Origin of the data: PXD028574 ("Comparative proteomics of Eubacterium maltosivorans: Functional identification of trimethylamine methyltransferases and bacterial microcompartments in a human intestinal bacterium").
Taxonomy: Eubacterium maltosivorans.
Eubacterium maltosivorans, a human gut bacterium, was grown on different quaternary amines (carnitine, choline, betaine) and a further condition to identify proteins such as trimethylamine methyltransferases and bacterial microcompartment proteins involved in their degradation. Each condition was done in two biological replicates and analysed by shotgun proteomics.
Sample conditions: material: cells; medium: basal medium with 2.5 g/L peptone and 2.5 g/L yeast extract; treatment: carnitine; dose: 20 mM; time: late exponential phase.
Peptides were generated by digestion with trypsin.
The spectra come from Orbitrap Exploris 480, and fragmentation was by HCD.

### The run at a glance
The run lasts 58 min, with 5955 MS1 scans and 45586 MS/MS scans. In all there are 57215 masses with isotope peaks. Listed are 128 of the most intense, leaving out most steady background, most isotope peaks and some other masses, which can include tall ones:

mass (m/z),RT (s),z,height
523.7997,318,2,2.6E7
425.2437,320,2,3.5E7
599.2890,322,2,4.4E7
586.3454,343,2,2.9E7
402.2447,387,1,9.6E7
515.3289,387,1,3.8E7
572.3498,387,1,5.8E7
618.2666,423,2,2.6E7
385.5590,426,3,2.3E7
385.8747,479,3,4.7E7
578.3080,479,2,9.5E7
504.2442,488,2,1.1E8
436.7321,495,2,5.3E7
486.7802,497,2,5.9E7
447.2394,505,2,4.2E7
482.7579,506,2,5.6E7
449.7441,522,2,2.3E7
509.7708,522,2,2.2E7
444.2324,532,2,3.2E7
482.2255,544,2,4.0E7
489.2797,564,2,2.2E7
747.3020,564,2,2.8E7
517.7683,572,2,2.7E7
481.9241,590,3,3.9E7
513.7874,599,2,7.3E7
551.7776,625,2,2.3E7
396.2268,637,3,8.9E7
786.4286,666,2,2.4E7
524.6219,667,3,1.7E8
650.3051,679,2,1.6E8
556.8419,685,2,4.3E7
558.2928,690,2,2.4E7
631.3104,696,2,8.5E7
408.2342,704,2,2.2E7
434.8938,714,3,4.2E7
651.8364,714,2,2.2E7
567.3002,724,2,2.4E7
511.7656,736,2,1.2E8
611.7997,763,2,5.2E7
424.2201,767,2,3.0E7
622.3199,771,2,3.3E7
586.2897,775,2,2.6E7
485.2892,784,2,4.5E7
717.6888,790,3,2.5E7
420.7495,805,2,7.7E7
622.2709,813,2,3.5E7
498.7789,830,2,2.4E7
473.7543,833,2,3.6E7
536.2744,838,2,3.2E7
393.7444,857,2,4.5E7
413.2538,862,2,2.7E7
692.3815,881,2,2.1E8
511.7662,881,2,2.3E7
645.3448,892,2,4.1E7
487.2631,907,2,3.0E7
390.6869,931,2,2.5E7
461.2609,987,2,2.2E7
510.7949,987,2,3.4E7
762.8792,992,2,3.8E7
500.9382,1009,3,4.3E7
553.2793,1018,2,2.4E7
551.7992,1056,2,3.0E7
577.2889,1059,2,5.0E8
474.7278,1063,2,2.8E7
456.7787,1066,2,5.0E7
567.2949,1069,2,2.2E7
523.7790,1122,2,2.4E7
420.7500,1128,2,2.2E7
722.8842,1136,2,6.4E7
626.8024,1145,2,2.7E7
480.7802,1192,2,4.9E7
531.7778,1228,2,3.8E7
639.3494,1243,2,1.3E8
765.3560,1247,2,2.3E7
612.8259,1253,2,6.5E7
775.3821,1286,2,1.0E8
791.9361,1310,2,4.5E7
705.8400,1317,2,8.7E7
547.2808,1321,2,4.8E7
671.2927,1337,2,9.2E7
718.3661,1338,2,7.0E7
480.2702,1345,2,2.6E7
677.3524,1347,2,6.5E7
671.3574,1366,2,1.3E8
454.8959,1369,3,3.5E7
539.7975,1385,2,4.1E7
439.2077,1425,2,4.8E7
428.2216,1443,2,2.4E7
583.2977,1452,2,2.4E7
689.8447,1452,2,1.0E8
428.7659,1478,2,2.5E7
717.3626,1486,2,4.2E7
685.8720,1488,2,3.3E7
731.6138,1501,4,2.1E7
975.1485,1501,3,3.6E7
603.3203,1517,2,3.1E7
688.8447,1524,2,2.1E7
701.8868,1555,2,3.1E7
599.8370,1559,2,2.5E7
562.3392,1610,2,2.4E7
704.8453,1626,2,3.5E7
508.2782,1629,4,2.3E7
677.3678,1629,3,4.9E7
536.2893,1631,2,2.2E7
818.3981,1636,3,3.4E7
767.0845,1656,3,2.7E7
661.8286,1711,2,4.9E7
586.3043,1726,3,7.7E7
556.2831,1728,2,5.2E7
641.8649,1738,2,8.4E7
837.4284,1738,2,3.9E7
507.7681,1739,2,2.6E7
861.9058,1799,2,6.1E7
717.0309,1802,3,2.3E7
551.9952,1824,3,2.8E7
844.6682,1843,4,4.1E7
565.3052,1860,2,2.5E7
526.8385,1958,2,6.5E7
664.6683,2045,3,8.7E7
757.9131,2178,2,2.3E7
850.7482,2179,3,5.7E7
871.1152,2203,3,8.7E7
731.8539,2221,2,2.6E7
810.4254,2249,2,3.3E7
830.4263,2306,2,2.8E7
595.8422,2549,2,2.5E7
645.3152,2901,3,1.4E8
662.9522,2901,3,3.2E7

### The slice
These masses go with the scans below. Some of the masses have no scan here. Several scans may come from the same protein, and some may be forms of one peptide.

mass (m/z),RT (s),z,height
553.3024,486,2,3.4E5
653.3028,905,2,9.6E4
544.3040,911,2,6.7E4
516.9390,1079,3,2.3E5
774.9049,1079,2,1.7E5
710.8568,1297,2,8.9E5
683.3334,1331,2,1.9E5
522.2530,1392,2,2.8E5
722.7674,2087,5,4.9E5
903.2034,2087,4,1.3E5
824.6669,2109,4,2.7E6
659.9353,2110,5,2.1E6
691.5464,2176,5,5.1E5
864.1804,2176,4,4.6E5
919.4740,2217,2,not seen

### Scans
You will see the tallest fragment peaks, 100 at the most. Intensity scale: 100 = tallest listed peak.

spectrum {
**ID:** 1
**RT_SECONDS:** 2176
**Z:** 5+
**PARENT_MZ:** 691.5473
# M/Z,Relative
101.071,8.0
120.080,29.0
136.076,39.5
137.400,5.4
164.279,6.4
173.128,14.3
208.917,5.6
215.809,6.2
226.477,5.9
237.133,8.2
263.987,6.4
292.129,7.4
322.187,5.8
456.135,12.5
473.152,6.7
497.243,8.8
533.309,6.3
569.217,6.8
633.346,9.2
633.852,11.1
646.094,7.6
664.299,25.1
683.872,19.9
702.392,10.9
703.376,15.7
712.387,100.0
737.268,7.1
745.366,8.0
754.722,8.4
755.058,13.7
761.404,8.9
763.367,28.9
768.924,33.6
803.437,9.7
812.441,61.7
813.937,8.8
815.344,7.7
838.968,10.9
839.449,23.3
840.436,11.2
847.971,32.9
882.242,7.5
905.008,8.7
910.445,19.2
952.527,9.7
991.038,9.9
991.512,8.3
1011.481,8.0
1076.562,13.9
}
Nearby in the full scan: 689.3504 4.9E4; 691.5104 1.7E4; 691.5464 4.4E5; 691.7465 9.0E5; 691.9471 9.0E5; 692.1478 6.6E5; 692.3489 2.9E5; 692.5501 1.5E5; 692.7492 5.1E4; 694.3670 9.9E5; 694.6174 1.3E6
Candidates:
#1 VHPDNTVFTYQGDGDLASIGTAEIIHAAARGEK, probability 0.99
Source protein: 2-oxoglutarate oxidoreductase (CPZ25_019425, A0A4V1GMI4)
Fragment ions:
712.387  y14 2+
812.441  y16 2+
136.076  imm Y
768.924  y15 2+
847.971  y17 2+
120.080  imm F
763.367  b7
664.299  b6
839.449  y8
683.872  y13 2+
910.445  b8
703.376  y14-H2O 2+
1076.562  y22 2+
633.852  y12 2+ isotope
702.392  y7
838.968  y17-H2O 2+
952.527  y9
803.437  y16-H2O 2+
633.346  y12 2+
497.243  b9-H2O 2+
237.133  b2
1011.481  b9
101.071  imm Q
745.366  b7-H2O
815.344  b15-NH3 2+
292.129  YQ internal
533.309  y10 2+
322.187  IHA internal

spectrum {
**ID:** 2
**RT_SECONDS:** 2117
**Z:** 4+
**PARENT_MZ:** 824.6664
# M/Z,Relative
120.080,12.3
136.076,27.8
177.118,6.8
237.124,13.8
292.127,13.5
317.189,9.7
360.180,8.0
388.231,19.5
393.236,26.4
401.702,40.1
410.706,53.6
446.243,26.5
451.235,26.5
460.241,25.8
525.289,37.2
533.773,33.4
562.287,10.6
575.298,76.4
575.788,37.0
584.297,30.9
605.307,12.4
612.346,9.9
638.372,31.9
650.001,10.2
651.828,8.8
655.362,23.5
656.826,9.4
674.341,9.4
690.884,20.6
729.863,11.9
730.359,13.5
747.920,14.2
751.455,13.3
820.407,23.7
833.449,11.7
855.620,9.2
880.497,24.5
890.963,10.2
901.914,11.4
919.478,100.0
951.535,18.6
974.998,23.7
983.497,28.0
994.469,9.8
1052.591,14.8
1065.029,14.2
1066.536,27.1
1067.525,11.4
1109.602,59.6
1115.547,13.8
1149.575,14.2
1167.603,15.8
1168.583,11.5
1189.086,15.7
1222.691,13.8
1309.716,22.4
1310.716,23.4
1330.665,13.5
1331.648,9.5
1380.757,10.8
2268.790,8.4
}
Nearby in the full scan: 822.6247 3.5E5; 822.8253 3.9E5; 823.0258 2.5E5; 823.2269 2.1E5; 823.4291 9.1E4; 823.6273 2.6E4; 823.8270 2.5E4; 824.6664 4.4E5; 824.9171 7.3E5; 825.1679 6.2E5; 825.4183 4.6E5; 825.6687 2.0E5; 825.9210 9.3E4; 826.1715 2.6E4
Candidates:
#1 RVHPDNTVFTYQGDGDLASIGTAEIIHAAAR, probability 0.99
Source protein: 2-oxoglutarate oxidoreductase (CPZ25_019425, A0A4V1GMI4)
Fragment ions:
919.478  b8
575.298  b10-H2O 2+
1109.602  y11
410.706  b7 2+
401.702  b7-H2O 2+
525.289  y5
575.788  b10-NH3 2+
533.773  b9 2+
638.372  y6
584.297  b10 2+
983.497  y20 2+
136.076  imm Y
1066.536  b9
451.235  b8-H2O 2+
393.236  b3
460.241  b8 2+
880.497  y8
820.407  b7
974.998  y20-NH3 2+
655.362  y13 2+
1310.716  y13 isotope
1309.716  y13
690.884  y14 2+
388.231  y4
951.535  y9
1167.603  b10
1189.086  y23 2+
1052.591  y10
1149.575  b10-H2O
1065.029  y21 2+
1115.547  y22 2+
1222.691  y12
730.359  b12 2+ isotope
1330.665  b11
292.127  YQ internal
751.455  y7
605.307  b5
120.080  b2-NH3 2+
729.863  b12 2+
833.449  y17 2+
901.914  b16 2+
1380.757  y14
890.963  y18 2+
317.189  y3
656.826  b11-H2O 2+
360.180  b6 2+

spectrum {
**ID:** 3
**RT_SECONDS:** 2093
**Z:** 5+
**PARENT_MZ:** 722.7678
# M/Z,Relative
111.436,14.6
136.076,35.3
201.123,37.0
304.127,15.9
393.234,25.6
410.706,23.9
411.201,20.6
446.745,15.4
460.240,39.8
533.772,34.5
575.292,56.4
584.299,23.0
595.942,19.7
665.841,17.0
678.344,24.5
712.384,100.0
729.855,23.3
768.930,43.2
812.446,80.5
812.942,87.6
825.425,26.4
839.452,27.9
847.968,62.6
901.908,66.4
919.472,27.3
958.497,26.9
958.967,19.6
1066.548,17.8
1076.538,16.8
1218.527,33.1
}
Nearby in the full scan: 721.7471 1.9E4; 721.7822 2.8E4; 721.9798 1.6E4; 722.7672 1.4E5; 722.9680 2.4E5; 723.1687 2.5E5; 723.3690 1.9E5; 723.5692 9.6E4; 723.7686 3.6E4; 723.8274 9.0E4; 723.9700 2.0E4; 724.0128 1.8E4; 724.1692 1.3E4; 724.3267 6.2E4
Relative to scan 1, the neutral mass is about 156.10 Da heavier. The peaks in common include that scan's y8, y14 2+, y15 2+, y16 2+, y17 2+ and y22 2+. Moved by the same mass: that scan's b2 to 393.234 (b3 here), b7 to 919.472 (b8 here), b8 to 1066.548 (b9 here).
Candidates:
#1 RVHPDNTVFTYQGDGDLASIGTAEIIHAAARGEK, probability 0.90
Source protein: 2-oxoglutarate oxidoreductase (CPZ25_019425, A0A4V1GMI4)
Fragment ions:
712.384  y14 2+
812.942  y16 2+ isotope
812.446  y16 2+
901.908  b16 2+
847.968  y17 2+
575.292  b10-H2O 2+
768.930  y15 2+
460.240  b8 2+
201.123  TV internal
136.076  imm Y
533.772  b9 2+
839.452  y8
919.472  b8
393.234  b3
410.706  b7 2+
729.855  b12 2+
584.299  b10 2+
1066.548  b9
665.841  b11 2+
1076.538  y22 2+

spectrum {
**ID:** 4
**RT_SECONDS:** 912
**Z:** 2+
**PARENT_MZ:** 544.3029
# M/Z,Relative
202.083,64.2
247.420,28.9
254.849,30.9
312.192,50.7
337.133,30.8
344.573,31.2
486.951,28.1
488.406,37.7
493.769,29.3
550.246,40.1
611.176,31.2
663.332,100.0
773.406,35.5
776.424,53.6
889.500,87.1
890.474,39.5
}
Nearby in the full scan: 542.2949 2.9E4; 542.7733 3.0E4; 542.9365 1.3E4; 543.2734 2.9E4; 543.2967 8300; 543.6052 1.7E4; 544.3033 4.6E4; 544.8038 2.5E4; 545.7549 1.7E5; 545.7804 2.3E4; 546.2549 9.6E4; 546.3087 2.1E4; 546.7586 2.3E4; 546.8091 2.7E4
Candidates:
#1 TPLIISGSGDK, probability 0.90
Source protein: Protein translocase subunit SecA (secA, A0A4P9CCC2)
Fragment ions:
663.332  y7
889.500  y9
202.083  GSG internal
776.424  y8
312.192  b3
550.246  y6

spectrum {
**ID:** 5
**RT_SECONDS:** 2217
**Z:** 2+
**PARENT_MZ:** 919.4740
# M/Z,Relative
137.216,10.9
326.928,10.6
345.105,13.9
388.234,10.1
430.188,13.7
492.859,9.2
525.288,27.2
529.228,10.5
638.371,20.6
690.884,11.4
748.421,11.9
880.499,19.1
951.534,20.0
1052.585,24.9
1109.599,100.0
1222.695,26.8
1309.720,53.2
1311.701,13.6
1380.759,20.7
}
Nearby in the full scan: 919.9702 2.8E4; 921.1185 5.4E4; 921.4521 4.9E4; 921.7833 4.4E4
Relative to scan 2, the neutral mass is about 1457.70 Da lighter. Shared peaks include scan 2's y8, y9, y10, y11, y12, y13, y14 and y14 2+.
Candidates:
#1 GDGDLASIGTAEIIHAAAR, probability 0.99
Source protein: 2-oxoglutarate oxidoreductase (CPZ25_019425, A0A4V1GMI4)
Fragment ions:
1109.599  y11
1309.720  y13
525.288  y5
1222.695  y12
1052.585  y10
1380.759  y14
638.371  y6
951.534  y9
880.499  y8
345.105  b4
690.884  y14 2+
529.228  b6
388.234  y4

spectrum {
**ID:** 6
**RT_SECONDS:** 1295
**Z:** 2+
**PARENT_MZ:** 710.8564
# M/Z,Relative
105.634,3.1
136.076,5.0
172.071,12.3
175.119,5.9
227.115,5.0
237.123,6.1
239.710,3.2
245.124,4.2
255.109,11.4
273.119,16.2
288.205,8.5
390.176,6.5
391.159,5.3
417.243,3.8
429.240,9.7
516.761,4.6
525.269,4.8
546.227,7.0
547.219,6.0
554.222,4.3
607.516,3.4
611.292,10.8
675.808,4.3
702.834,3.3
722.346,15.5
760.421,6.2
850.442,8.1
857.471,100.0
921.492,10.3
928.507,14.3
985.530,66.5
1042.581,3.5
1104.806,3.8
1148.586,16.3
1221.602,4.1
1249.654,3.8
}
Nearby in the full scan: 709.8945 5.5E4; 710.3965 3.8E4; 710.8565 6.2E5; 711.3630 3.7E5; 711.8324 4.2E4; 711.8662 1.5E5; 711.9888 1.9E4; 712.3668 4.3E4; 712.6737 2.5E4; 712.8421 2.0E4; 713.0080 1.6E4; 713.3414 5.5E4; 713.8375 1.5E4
Candidates:
#1 GNTYGAPTEIEIR, probability 0.99
Source protein: Glutamate-1-semialdehyde 2,1-aminomutase (hemL, A0A4P9CDY9)
Fragment ions:
857.471  y7
985.530  y9
1148.586  y10
273.119  b3
928.507  y8
172.071  b2
255.109  b3-H2O
429.240  y7 2+
288.205  y2
546.227  b6-H2O
760.421  y6
547.219  b6-NH3
175.119  y1
136.076  imm Y
245.124  a3
417.243  y3
1249.654  y11

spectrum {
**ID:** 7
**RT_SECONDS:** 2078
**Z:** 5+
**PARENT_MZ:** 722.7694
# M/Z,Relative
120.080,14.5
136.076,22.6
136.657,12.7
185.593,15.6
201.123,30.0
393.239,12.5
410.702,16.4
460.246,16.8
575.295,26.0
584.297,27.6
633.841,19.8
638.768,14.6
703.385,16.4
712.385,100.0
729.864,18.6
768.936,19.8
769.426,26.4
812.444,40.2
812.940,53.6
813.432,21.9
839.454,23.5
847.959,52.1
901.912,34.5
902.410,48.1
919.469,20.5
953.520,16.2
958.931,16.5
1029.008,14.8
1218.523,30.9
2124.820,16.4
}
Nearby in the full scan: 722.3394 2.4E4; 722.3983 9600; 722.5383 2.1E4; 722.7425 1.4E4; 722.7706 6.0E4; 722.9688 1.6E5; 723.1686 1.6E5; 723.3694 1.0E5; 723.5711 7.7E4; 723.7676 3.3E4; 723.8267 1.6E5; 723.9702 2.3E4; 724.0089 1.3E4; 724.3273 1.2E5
The same precursor as scan 3 and at about the same time. Shared peaks include scan 3's b10 2+, b12 2+, b16 2+, y8, y14 2+, y15 2+, y16 2+ and y17 2+.
Candidates:
#1 RVHPDNTVFTYQGDGDLASIGTAEIIHAAARGEK, probability 0.90
Source protein: 2-oxoglutarate oxidoreductase (CPZ25_019425, A0A4V1GMI4)
Fragment ions:
712.385  y14 2+
812.940  y16 2+ isotope
847.959  y17 2+
902.410  b16 2+ isotope
812.444  y16 2+
901.912  b16 2+
201.123  TV internal
584.297  b10 2+
575.295  b10-H2O 2+
839.454  y8
136.076  imm Y
919.469  b8
768.936  y15 2+
729.864  b12 2+
460.246  b8 2+
703.385  y14-H2O 2+
410.702  b7 2+
953.520  y19-NH3 2+
120.080  b2-NH3 2+
393.239  b3

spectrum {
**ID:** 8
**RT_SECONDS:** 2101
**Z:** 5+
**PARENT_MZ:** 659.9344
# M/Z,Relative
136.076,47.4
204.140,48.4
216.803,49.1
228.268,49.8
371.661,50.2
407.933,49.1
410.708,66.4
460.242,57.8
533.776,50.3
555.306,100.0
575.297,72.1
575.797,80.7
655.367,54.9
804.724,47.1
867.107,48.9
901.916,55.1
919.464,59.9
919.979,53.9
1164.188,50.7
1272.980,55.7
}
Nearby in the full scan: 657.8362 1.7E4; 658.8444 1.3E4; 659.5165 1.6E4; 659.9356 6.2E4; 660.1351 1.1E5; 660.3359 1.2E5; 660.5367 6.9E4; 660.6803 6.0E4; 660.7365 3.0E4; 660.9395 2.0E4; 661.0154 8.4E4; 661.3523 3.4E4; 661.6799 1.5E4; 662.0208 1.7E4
The same neutral mass as scan 2, in a different charge state and at about the same time. Shared peaks include that scan's b7 2+, b8 2+, b9 2+, b16 2+ and y13 2+.
Candidates:
#1 RVHPDNTVFTYQGDGDLASIGTAEIIHAAAR, probability 0.60
Source protein: 2-oxoglutarate oxidoreductase (CPZ25_019425, A0A4V1GMI4), if the peptide is right
Fragment ions:
555.306  y11 2+
575.797  b10-H2O 2+ isotope
575.297  b10-H2O 2+
410.708  b7 2+
460.242  b8 2+
901.916  b16 2+
655.367  y13 2+
533.776  b9 2+
136.076  imm Y

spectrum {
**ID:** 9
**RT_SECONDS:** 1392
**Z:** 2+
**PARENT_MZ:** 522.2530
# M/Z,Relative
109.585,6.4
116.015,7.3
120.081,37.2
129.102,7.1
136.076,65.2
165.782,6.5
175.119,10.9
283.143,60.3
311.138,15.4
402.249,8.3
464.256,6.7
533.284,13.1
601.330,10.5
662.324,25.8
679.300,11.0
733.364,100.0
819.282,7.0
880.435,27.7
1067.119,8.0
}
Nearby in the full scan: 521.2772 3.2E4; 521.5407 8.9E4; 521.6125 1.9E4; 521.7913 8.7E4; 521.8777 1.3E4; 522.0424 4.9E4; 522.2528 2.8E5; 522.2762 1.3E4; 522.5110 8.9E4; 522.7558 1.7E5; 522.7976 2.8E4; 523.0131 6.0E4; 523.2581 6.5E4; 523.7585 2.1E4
Candidates:
#1 YFAEMLNR, probability 0.99
Source protein: Glutamate-1-semialdehyde 2,1-aminomutase (hemL, A0A4P9CDY9)
Fragment ions:
733.364  y6
136.076  imm Y
283.143  a2
120.081  imm F
880.435  y7
662.324  y5
311.138  b2
533.284  y4
175.119  y1
402.249  y3

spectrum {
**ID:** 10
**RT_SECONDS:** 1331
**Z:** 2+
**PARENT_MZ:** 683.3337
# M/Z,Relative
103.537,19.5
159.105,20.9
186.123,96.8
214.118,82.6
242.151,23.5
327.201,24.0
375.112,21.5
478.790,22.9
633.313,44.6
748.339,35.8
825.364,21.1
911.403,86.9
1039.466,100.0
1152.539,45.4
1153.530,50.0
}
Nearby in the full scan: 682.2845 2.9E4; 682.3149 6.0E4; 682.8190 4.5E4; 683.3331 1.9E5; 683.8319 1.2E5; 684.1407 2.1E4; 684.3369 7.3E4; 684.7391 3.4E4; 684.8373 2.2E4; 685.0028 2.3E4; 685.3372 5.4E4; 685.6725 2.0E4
Candidates:
#1 NVLQYDNVMNR, probability 0.99
Source protein: Protein translocase subunit SecA (secA, A0A4P9CCC2)
Fragment ions:
1039.466  y8
186.123  a2
911.403  y7
214.118  b2
1152.539  y9
633.313  y5
748.339  y6
327.201  b3
242.151  LQ internal

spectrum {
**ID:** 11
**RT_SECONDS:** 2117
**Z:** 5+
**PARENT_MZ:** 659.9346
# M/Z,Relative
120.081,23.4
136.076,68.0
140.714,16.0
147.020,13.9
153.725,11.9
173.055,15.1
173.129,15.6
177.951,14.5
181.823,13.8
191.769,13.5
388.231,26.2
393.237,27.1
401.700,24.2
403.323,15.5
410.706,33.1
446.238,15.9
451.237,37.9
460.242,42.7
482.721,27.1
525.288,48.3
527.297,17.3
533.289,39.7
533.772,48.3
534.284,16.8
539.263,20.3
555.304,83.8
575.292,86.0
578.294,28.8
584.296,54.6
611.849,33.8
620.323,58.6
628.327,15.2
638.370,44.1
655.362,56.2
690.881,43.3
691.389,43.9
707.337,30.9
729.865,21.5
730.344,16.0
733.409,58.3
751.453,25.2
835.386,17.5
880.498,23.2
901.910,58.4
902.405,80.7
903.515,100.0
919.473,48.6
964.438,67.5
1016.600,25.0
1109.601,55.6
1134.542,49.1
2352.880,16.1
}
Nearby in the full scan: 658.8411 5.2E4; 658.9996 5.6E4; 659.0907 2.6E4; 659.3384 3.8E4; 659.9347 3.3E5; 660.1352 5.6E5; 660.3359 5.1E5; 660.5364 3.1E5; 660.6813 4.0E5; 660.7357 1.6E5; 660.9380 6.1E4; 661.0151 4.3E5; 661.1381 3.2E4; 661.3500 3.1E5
The same neutral mass as scan 2, in a different charge state and at about the same time. The peaks in common include scan 2's y4, y5, y6, y7, y8, y11, y13 2+ and y14 2+.
Candidates:
#1 RVHPDNTVFTYQGDGDLASIGTAEIIHAAAR, probability 0.99
Source protein: 2-oxoglutarate oxidoreductase (CPZ25_019425, A0A4V1GMI4)
Fragment ions:
575.292  b10-H2O 2+
555.304  y11 2+
902.405  b16 2+ isotope
136.076  imm Y
901.910  b16 2+
655.362  y13 2+
1109.601  y11
584.296  b10 2+
919.473  b8
525.288  y5
533.772  b9 2+
638.370  y6
690.881  y14 2+
460.242  b8 2+
451.237  b8-H2O 2+
611.849  y12 2+
410.706  b7 2+
393.237  b3
388.231  y4
751.453  y7
401.700  b7-H2O 2+
120.081  b2-NH3 2+
880.498  y8
729.865  b12 2+
835.386  b15-H2O 2+
173.055  GD internal

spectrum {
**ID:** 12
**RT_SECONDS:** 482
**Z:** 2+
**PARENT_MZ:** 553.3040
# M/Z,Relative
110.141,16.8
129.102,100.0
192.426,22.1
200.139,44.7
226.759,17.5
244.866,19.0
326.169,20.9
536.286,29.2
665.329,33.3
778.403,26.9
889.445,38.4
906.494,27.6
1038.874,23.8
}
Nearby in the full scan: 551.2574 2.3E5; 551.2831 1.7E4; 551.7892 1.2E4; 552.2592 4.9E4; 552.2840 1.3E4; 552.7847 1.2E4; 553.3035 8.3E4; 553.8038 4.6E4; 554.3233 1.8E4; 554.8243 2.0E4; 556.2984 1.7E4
Candidates:
#1 AKQLEAGFNK, probability 0.90
Source protein: Glutamate-1-semialdehyde 2,1-aminomutase (hemL, A0A4P9CDY9)
Fragment ions:
129.102  y1-H2O
200.139  b2
889.445  y8-NH3
665.329  y6
536.286  y5
778.403  y7

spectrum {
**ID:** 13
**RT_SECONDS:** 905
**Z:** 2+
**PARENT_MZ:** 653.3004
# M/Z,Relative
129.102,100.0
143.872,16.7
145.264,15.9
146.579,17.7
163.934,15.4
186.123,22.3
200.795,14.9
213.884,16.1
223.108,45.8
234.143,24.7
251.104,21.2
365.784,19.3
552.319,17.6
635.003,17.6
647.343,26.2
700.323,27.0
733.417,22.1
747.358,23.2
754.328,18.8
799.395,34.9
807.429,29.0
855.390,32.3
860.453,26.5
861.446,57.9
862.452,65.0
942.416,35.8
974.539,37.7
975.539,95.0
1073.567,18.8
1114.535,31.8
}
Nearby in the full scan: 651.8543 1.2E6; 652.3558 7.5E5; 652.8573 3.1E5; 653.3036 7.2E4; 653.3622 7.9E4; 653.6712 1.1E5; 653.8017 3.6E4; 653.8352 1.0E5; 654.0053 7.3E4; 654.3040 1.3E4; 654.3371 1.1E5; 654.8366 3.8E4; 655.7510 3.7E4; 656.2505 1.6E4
Candidates:
#1 SYISTGSDGSGFK, probability 0.90
Source protein: NAD(P)/FAD-dependent oxidoreductase (CPZ25_004840, A0A2A5T9V4)
Fragment ions:
129.102  y1-H2O
223.108  a2
942.416  y10
855.390  y9
251.104  b2
754.328  y8

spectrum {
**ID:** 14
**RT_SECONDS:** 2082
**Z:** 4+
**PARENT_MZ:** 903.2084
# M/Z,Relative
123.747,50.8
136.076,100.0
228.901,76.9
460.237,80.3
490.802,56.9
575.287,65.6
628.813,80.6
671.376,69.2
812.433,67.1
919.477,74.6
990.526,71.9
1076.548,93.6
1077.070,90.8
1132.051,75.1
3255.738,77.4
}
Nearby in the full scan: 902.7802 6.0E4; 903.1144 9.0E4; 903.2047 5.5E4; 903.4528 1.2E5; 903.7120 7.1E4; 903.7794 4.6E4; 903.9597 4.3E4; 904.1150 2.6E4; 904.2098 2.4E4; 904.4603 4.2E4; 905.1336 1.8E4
Same neutral mass as scan 3, at another charge and at about the same time. The peaks in common include that scan's b8, b8 2+, y16 2+ and y22 2+.
Candidates:
#1 RVHPDNTVFTYQGDGDLASIGTAEIIHAAARGEK, probability 0.60
Source protein: 2-oxoglutarate oxidoreductase (CPZ25_019425, A0A4V1GMI4), if the peptide is right
Fragment ions:
136.076  imm Y
1076.548  y22 2+
460.237  b8 2+
1132.051  y23-NH3 2+
919.477  b8
990.526  y20 2+
812.433  y16 2+
575.287  b10-H2O 2+

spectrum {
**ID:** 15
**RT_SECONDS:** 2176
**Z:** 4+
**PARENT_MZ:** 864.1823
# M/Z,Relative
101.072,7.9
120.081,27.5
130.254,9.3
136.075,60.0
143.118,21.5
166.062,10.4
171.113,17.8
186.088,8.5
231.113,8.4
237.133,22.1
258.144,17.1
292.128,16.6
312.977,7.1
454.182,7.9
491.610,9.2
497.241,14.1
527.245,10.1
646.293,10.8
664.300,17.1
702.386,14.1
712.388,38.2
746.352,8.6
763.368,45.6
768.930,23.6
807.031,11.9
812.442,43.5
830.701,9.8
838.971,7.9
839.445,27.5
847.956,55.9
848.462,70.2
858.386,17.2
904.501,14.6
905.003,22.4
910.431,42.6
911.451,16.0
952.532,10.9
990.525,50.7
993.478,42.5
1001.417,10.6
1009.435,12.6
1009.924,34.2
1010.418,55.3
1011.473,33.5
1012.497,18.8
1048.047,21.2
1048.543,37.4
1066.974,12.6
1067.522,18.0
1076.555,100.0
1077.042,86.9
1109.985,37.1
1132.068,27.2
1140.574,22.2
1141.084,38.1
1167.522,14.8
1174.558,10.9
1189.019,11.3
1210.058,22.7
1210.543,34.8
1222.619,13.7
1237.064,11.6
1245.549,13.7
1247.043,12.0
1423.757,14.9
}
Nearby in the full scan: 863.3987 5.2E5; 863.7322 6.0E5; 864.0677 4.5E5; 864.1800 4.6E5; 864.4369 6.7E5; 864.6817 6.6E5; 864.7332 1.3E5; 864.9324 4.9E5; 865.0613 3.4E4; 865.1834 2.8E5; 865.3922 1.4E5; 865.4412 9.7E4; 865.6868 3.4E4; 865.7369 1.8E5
Same neutral mass as scan 1, at another charge and at about the same time. Shared peaks include scan 1's y7, y8, y9, y14 2+, y15 2+, y16 2+, y17 2+ and y22 2+.
Candidates:
#1 VHPDNTVFTYQGDGDLASIGTAEIIHAAARGEK, probability 0.99
Source protein: 2-oxoglutarate oxidoreductase (CPZ25_019425, A0A4V1GMI4)
Fragment ions:
1076.555  y22 2+
848.462  y17 2+ isotope
136.075  imm Y
847.956  y17 2+
990.525  y20 2+
763.368  b7
812.442  y16 2+
910.431  b8
993.478  b9-H2O
712.388  y14 2+
1141.084  y23 2+ isotope
1048.543  y21 2+ isotope
1011.473  b9
120.081  imm F
839.445  y8
1132.068  y23-NH3 2+
768.930  y15 2+
905.003  y18 2+ isotope
1140.574  y23 2+
237.133  b2
143.118  IG-CO internal
1048.047  y21 2+
171.113  IG internal
258.144  y2-H2O
664.300  b6
292.128  YQ internal
1423.757  y14
904.501  y18 2+
497.241  b9-H2O 2+
702.386  y7
1174.558  b10
952.532  y9
646.293  b6-H2O
527.245  PDNTV internal
746.352  b7-NH3
186.088  QG internal
101.072  imm Q

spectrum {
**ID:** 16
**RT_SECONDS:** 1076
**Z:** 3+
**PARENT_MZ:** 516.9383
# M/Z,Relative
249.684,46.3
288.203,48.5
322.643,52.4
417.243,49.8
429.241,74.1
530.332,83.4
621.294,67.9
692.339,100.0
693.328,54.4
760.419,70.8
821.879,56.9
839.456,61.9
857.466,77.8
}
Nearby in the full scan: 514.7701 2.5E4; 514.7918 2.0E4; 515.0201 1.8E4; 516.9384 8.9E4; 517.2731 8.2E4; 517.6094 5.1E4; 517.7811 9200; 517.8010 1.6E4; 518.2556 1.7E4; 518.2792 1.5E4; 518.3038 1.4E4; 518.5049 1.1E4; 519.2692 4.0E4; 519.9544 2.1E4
Relative to scan 6, this peptide measures about 128.09 Da heavier. Recurring here: scan 6's y2, y3, y6, y7 and y7 2+.
Candidates:
#1 KGNTYGAPTEIEIR, probability 0.90
Source protein: Glutamate-1-semialdehyde 2,1-aminomutase (hemL, A0A4P9CDY9)
Fragment ions:
692.339  b7
530.332  y4
857.466  y7
429.241  y7 2+
760.419  y6
621.294  b6
839.456  y7-H2O
417.243  y3
288.203  y2

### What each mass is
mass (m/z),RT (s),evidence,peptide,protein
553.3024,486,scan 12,AKQLEAGFNK,hemL
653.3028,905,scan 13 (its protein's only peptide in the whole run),SYISTGSDGSGFK,NAD(P)/FAD-dependent oxidoreductase (A0A2A5T9V4) (rests on one peptide)
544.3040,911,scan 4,TPLIISGSGDK,secA
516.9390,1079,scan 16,KGNTYGAPTEIEIR,hemL
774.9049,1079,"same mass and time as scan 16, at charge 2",KGNTYGAPTEIEIR,hemL
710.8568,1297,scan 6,GNTYGAPTEIEIR,hemL
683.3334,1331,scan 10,NVLQYDNVMNR,secA
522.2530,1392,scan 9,YFAEMLNR,hemL
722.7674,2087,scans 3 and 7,RVHPDNTVFTYQGDGDLASIGTAEIIHAAARGEK,2-oxoglutarate oxidoreductase (A0A4V1GMI4)
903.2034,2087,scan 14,RVHPDNTVFTYQGDGDLASIGTAEIIHAAARGEK (uncertain),"2-oxoglutarate oxidoreductase (A0A4V1GMI4), if the peptide is right"
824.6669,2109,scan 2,RVHPDNTVFTYQGDGDLASIGTAEIIHAAAR,2-oxoglutarate oxidoreductase (A0A4V1GMI4)
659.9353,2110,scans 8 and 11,RVHPDNTVFTYQGDGDLASIGTAEIIHAAAR,2-oxoglutarate oxidoreductase (A0A4V1GMI4)
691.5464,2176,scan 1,VHPDNTVFTYQGDGDLASIGTAEIIHAAARGEK,2-oxoglutarate oxidoreductase (A0A4V1GMI4)
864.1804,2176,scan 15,VHPDNTVFTYQGDGDLASIGTAEIIHAAARGEK,2-oxoglutarate oxidoreductase (A0A4V1GMI4)
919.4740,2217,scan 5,GDGDLASIGTAEIIHAAAR,2-oxoglutarate oxidoreductase (A0A4V1GMI4)

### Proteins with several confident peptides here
- Scans 1, 2, 3, 5, 7, 11 and 15: 4 peptides of 2-oxoglutarate oxidoreductase (CPZ25_019425, A0A4V1GMI4). These scans cover residues 81-114 of its 250 residues. Scans 8 and 14 may belong here too.
- Scans 4 and 10: 2 peptides of Protein translocase subunit SecA (secA, A0A4P9CCC2). These scans cover residues 218-228 and 610-620 of its 851 residues.
- Scans 6, 9, 12 and 16: 4 peptides of Glutamate-1-semialdehyde 2,1-aminomutase (hemL, A0A4P9CDY9). These scans cover residues 83-96, 331-340 and 384-391 of its 429 residues.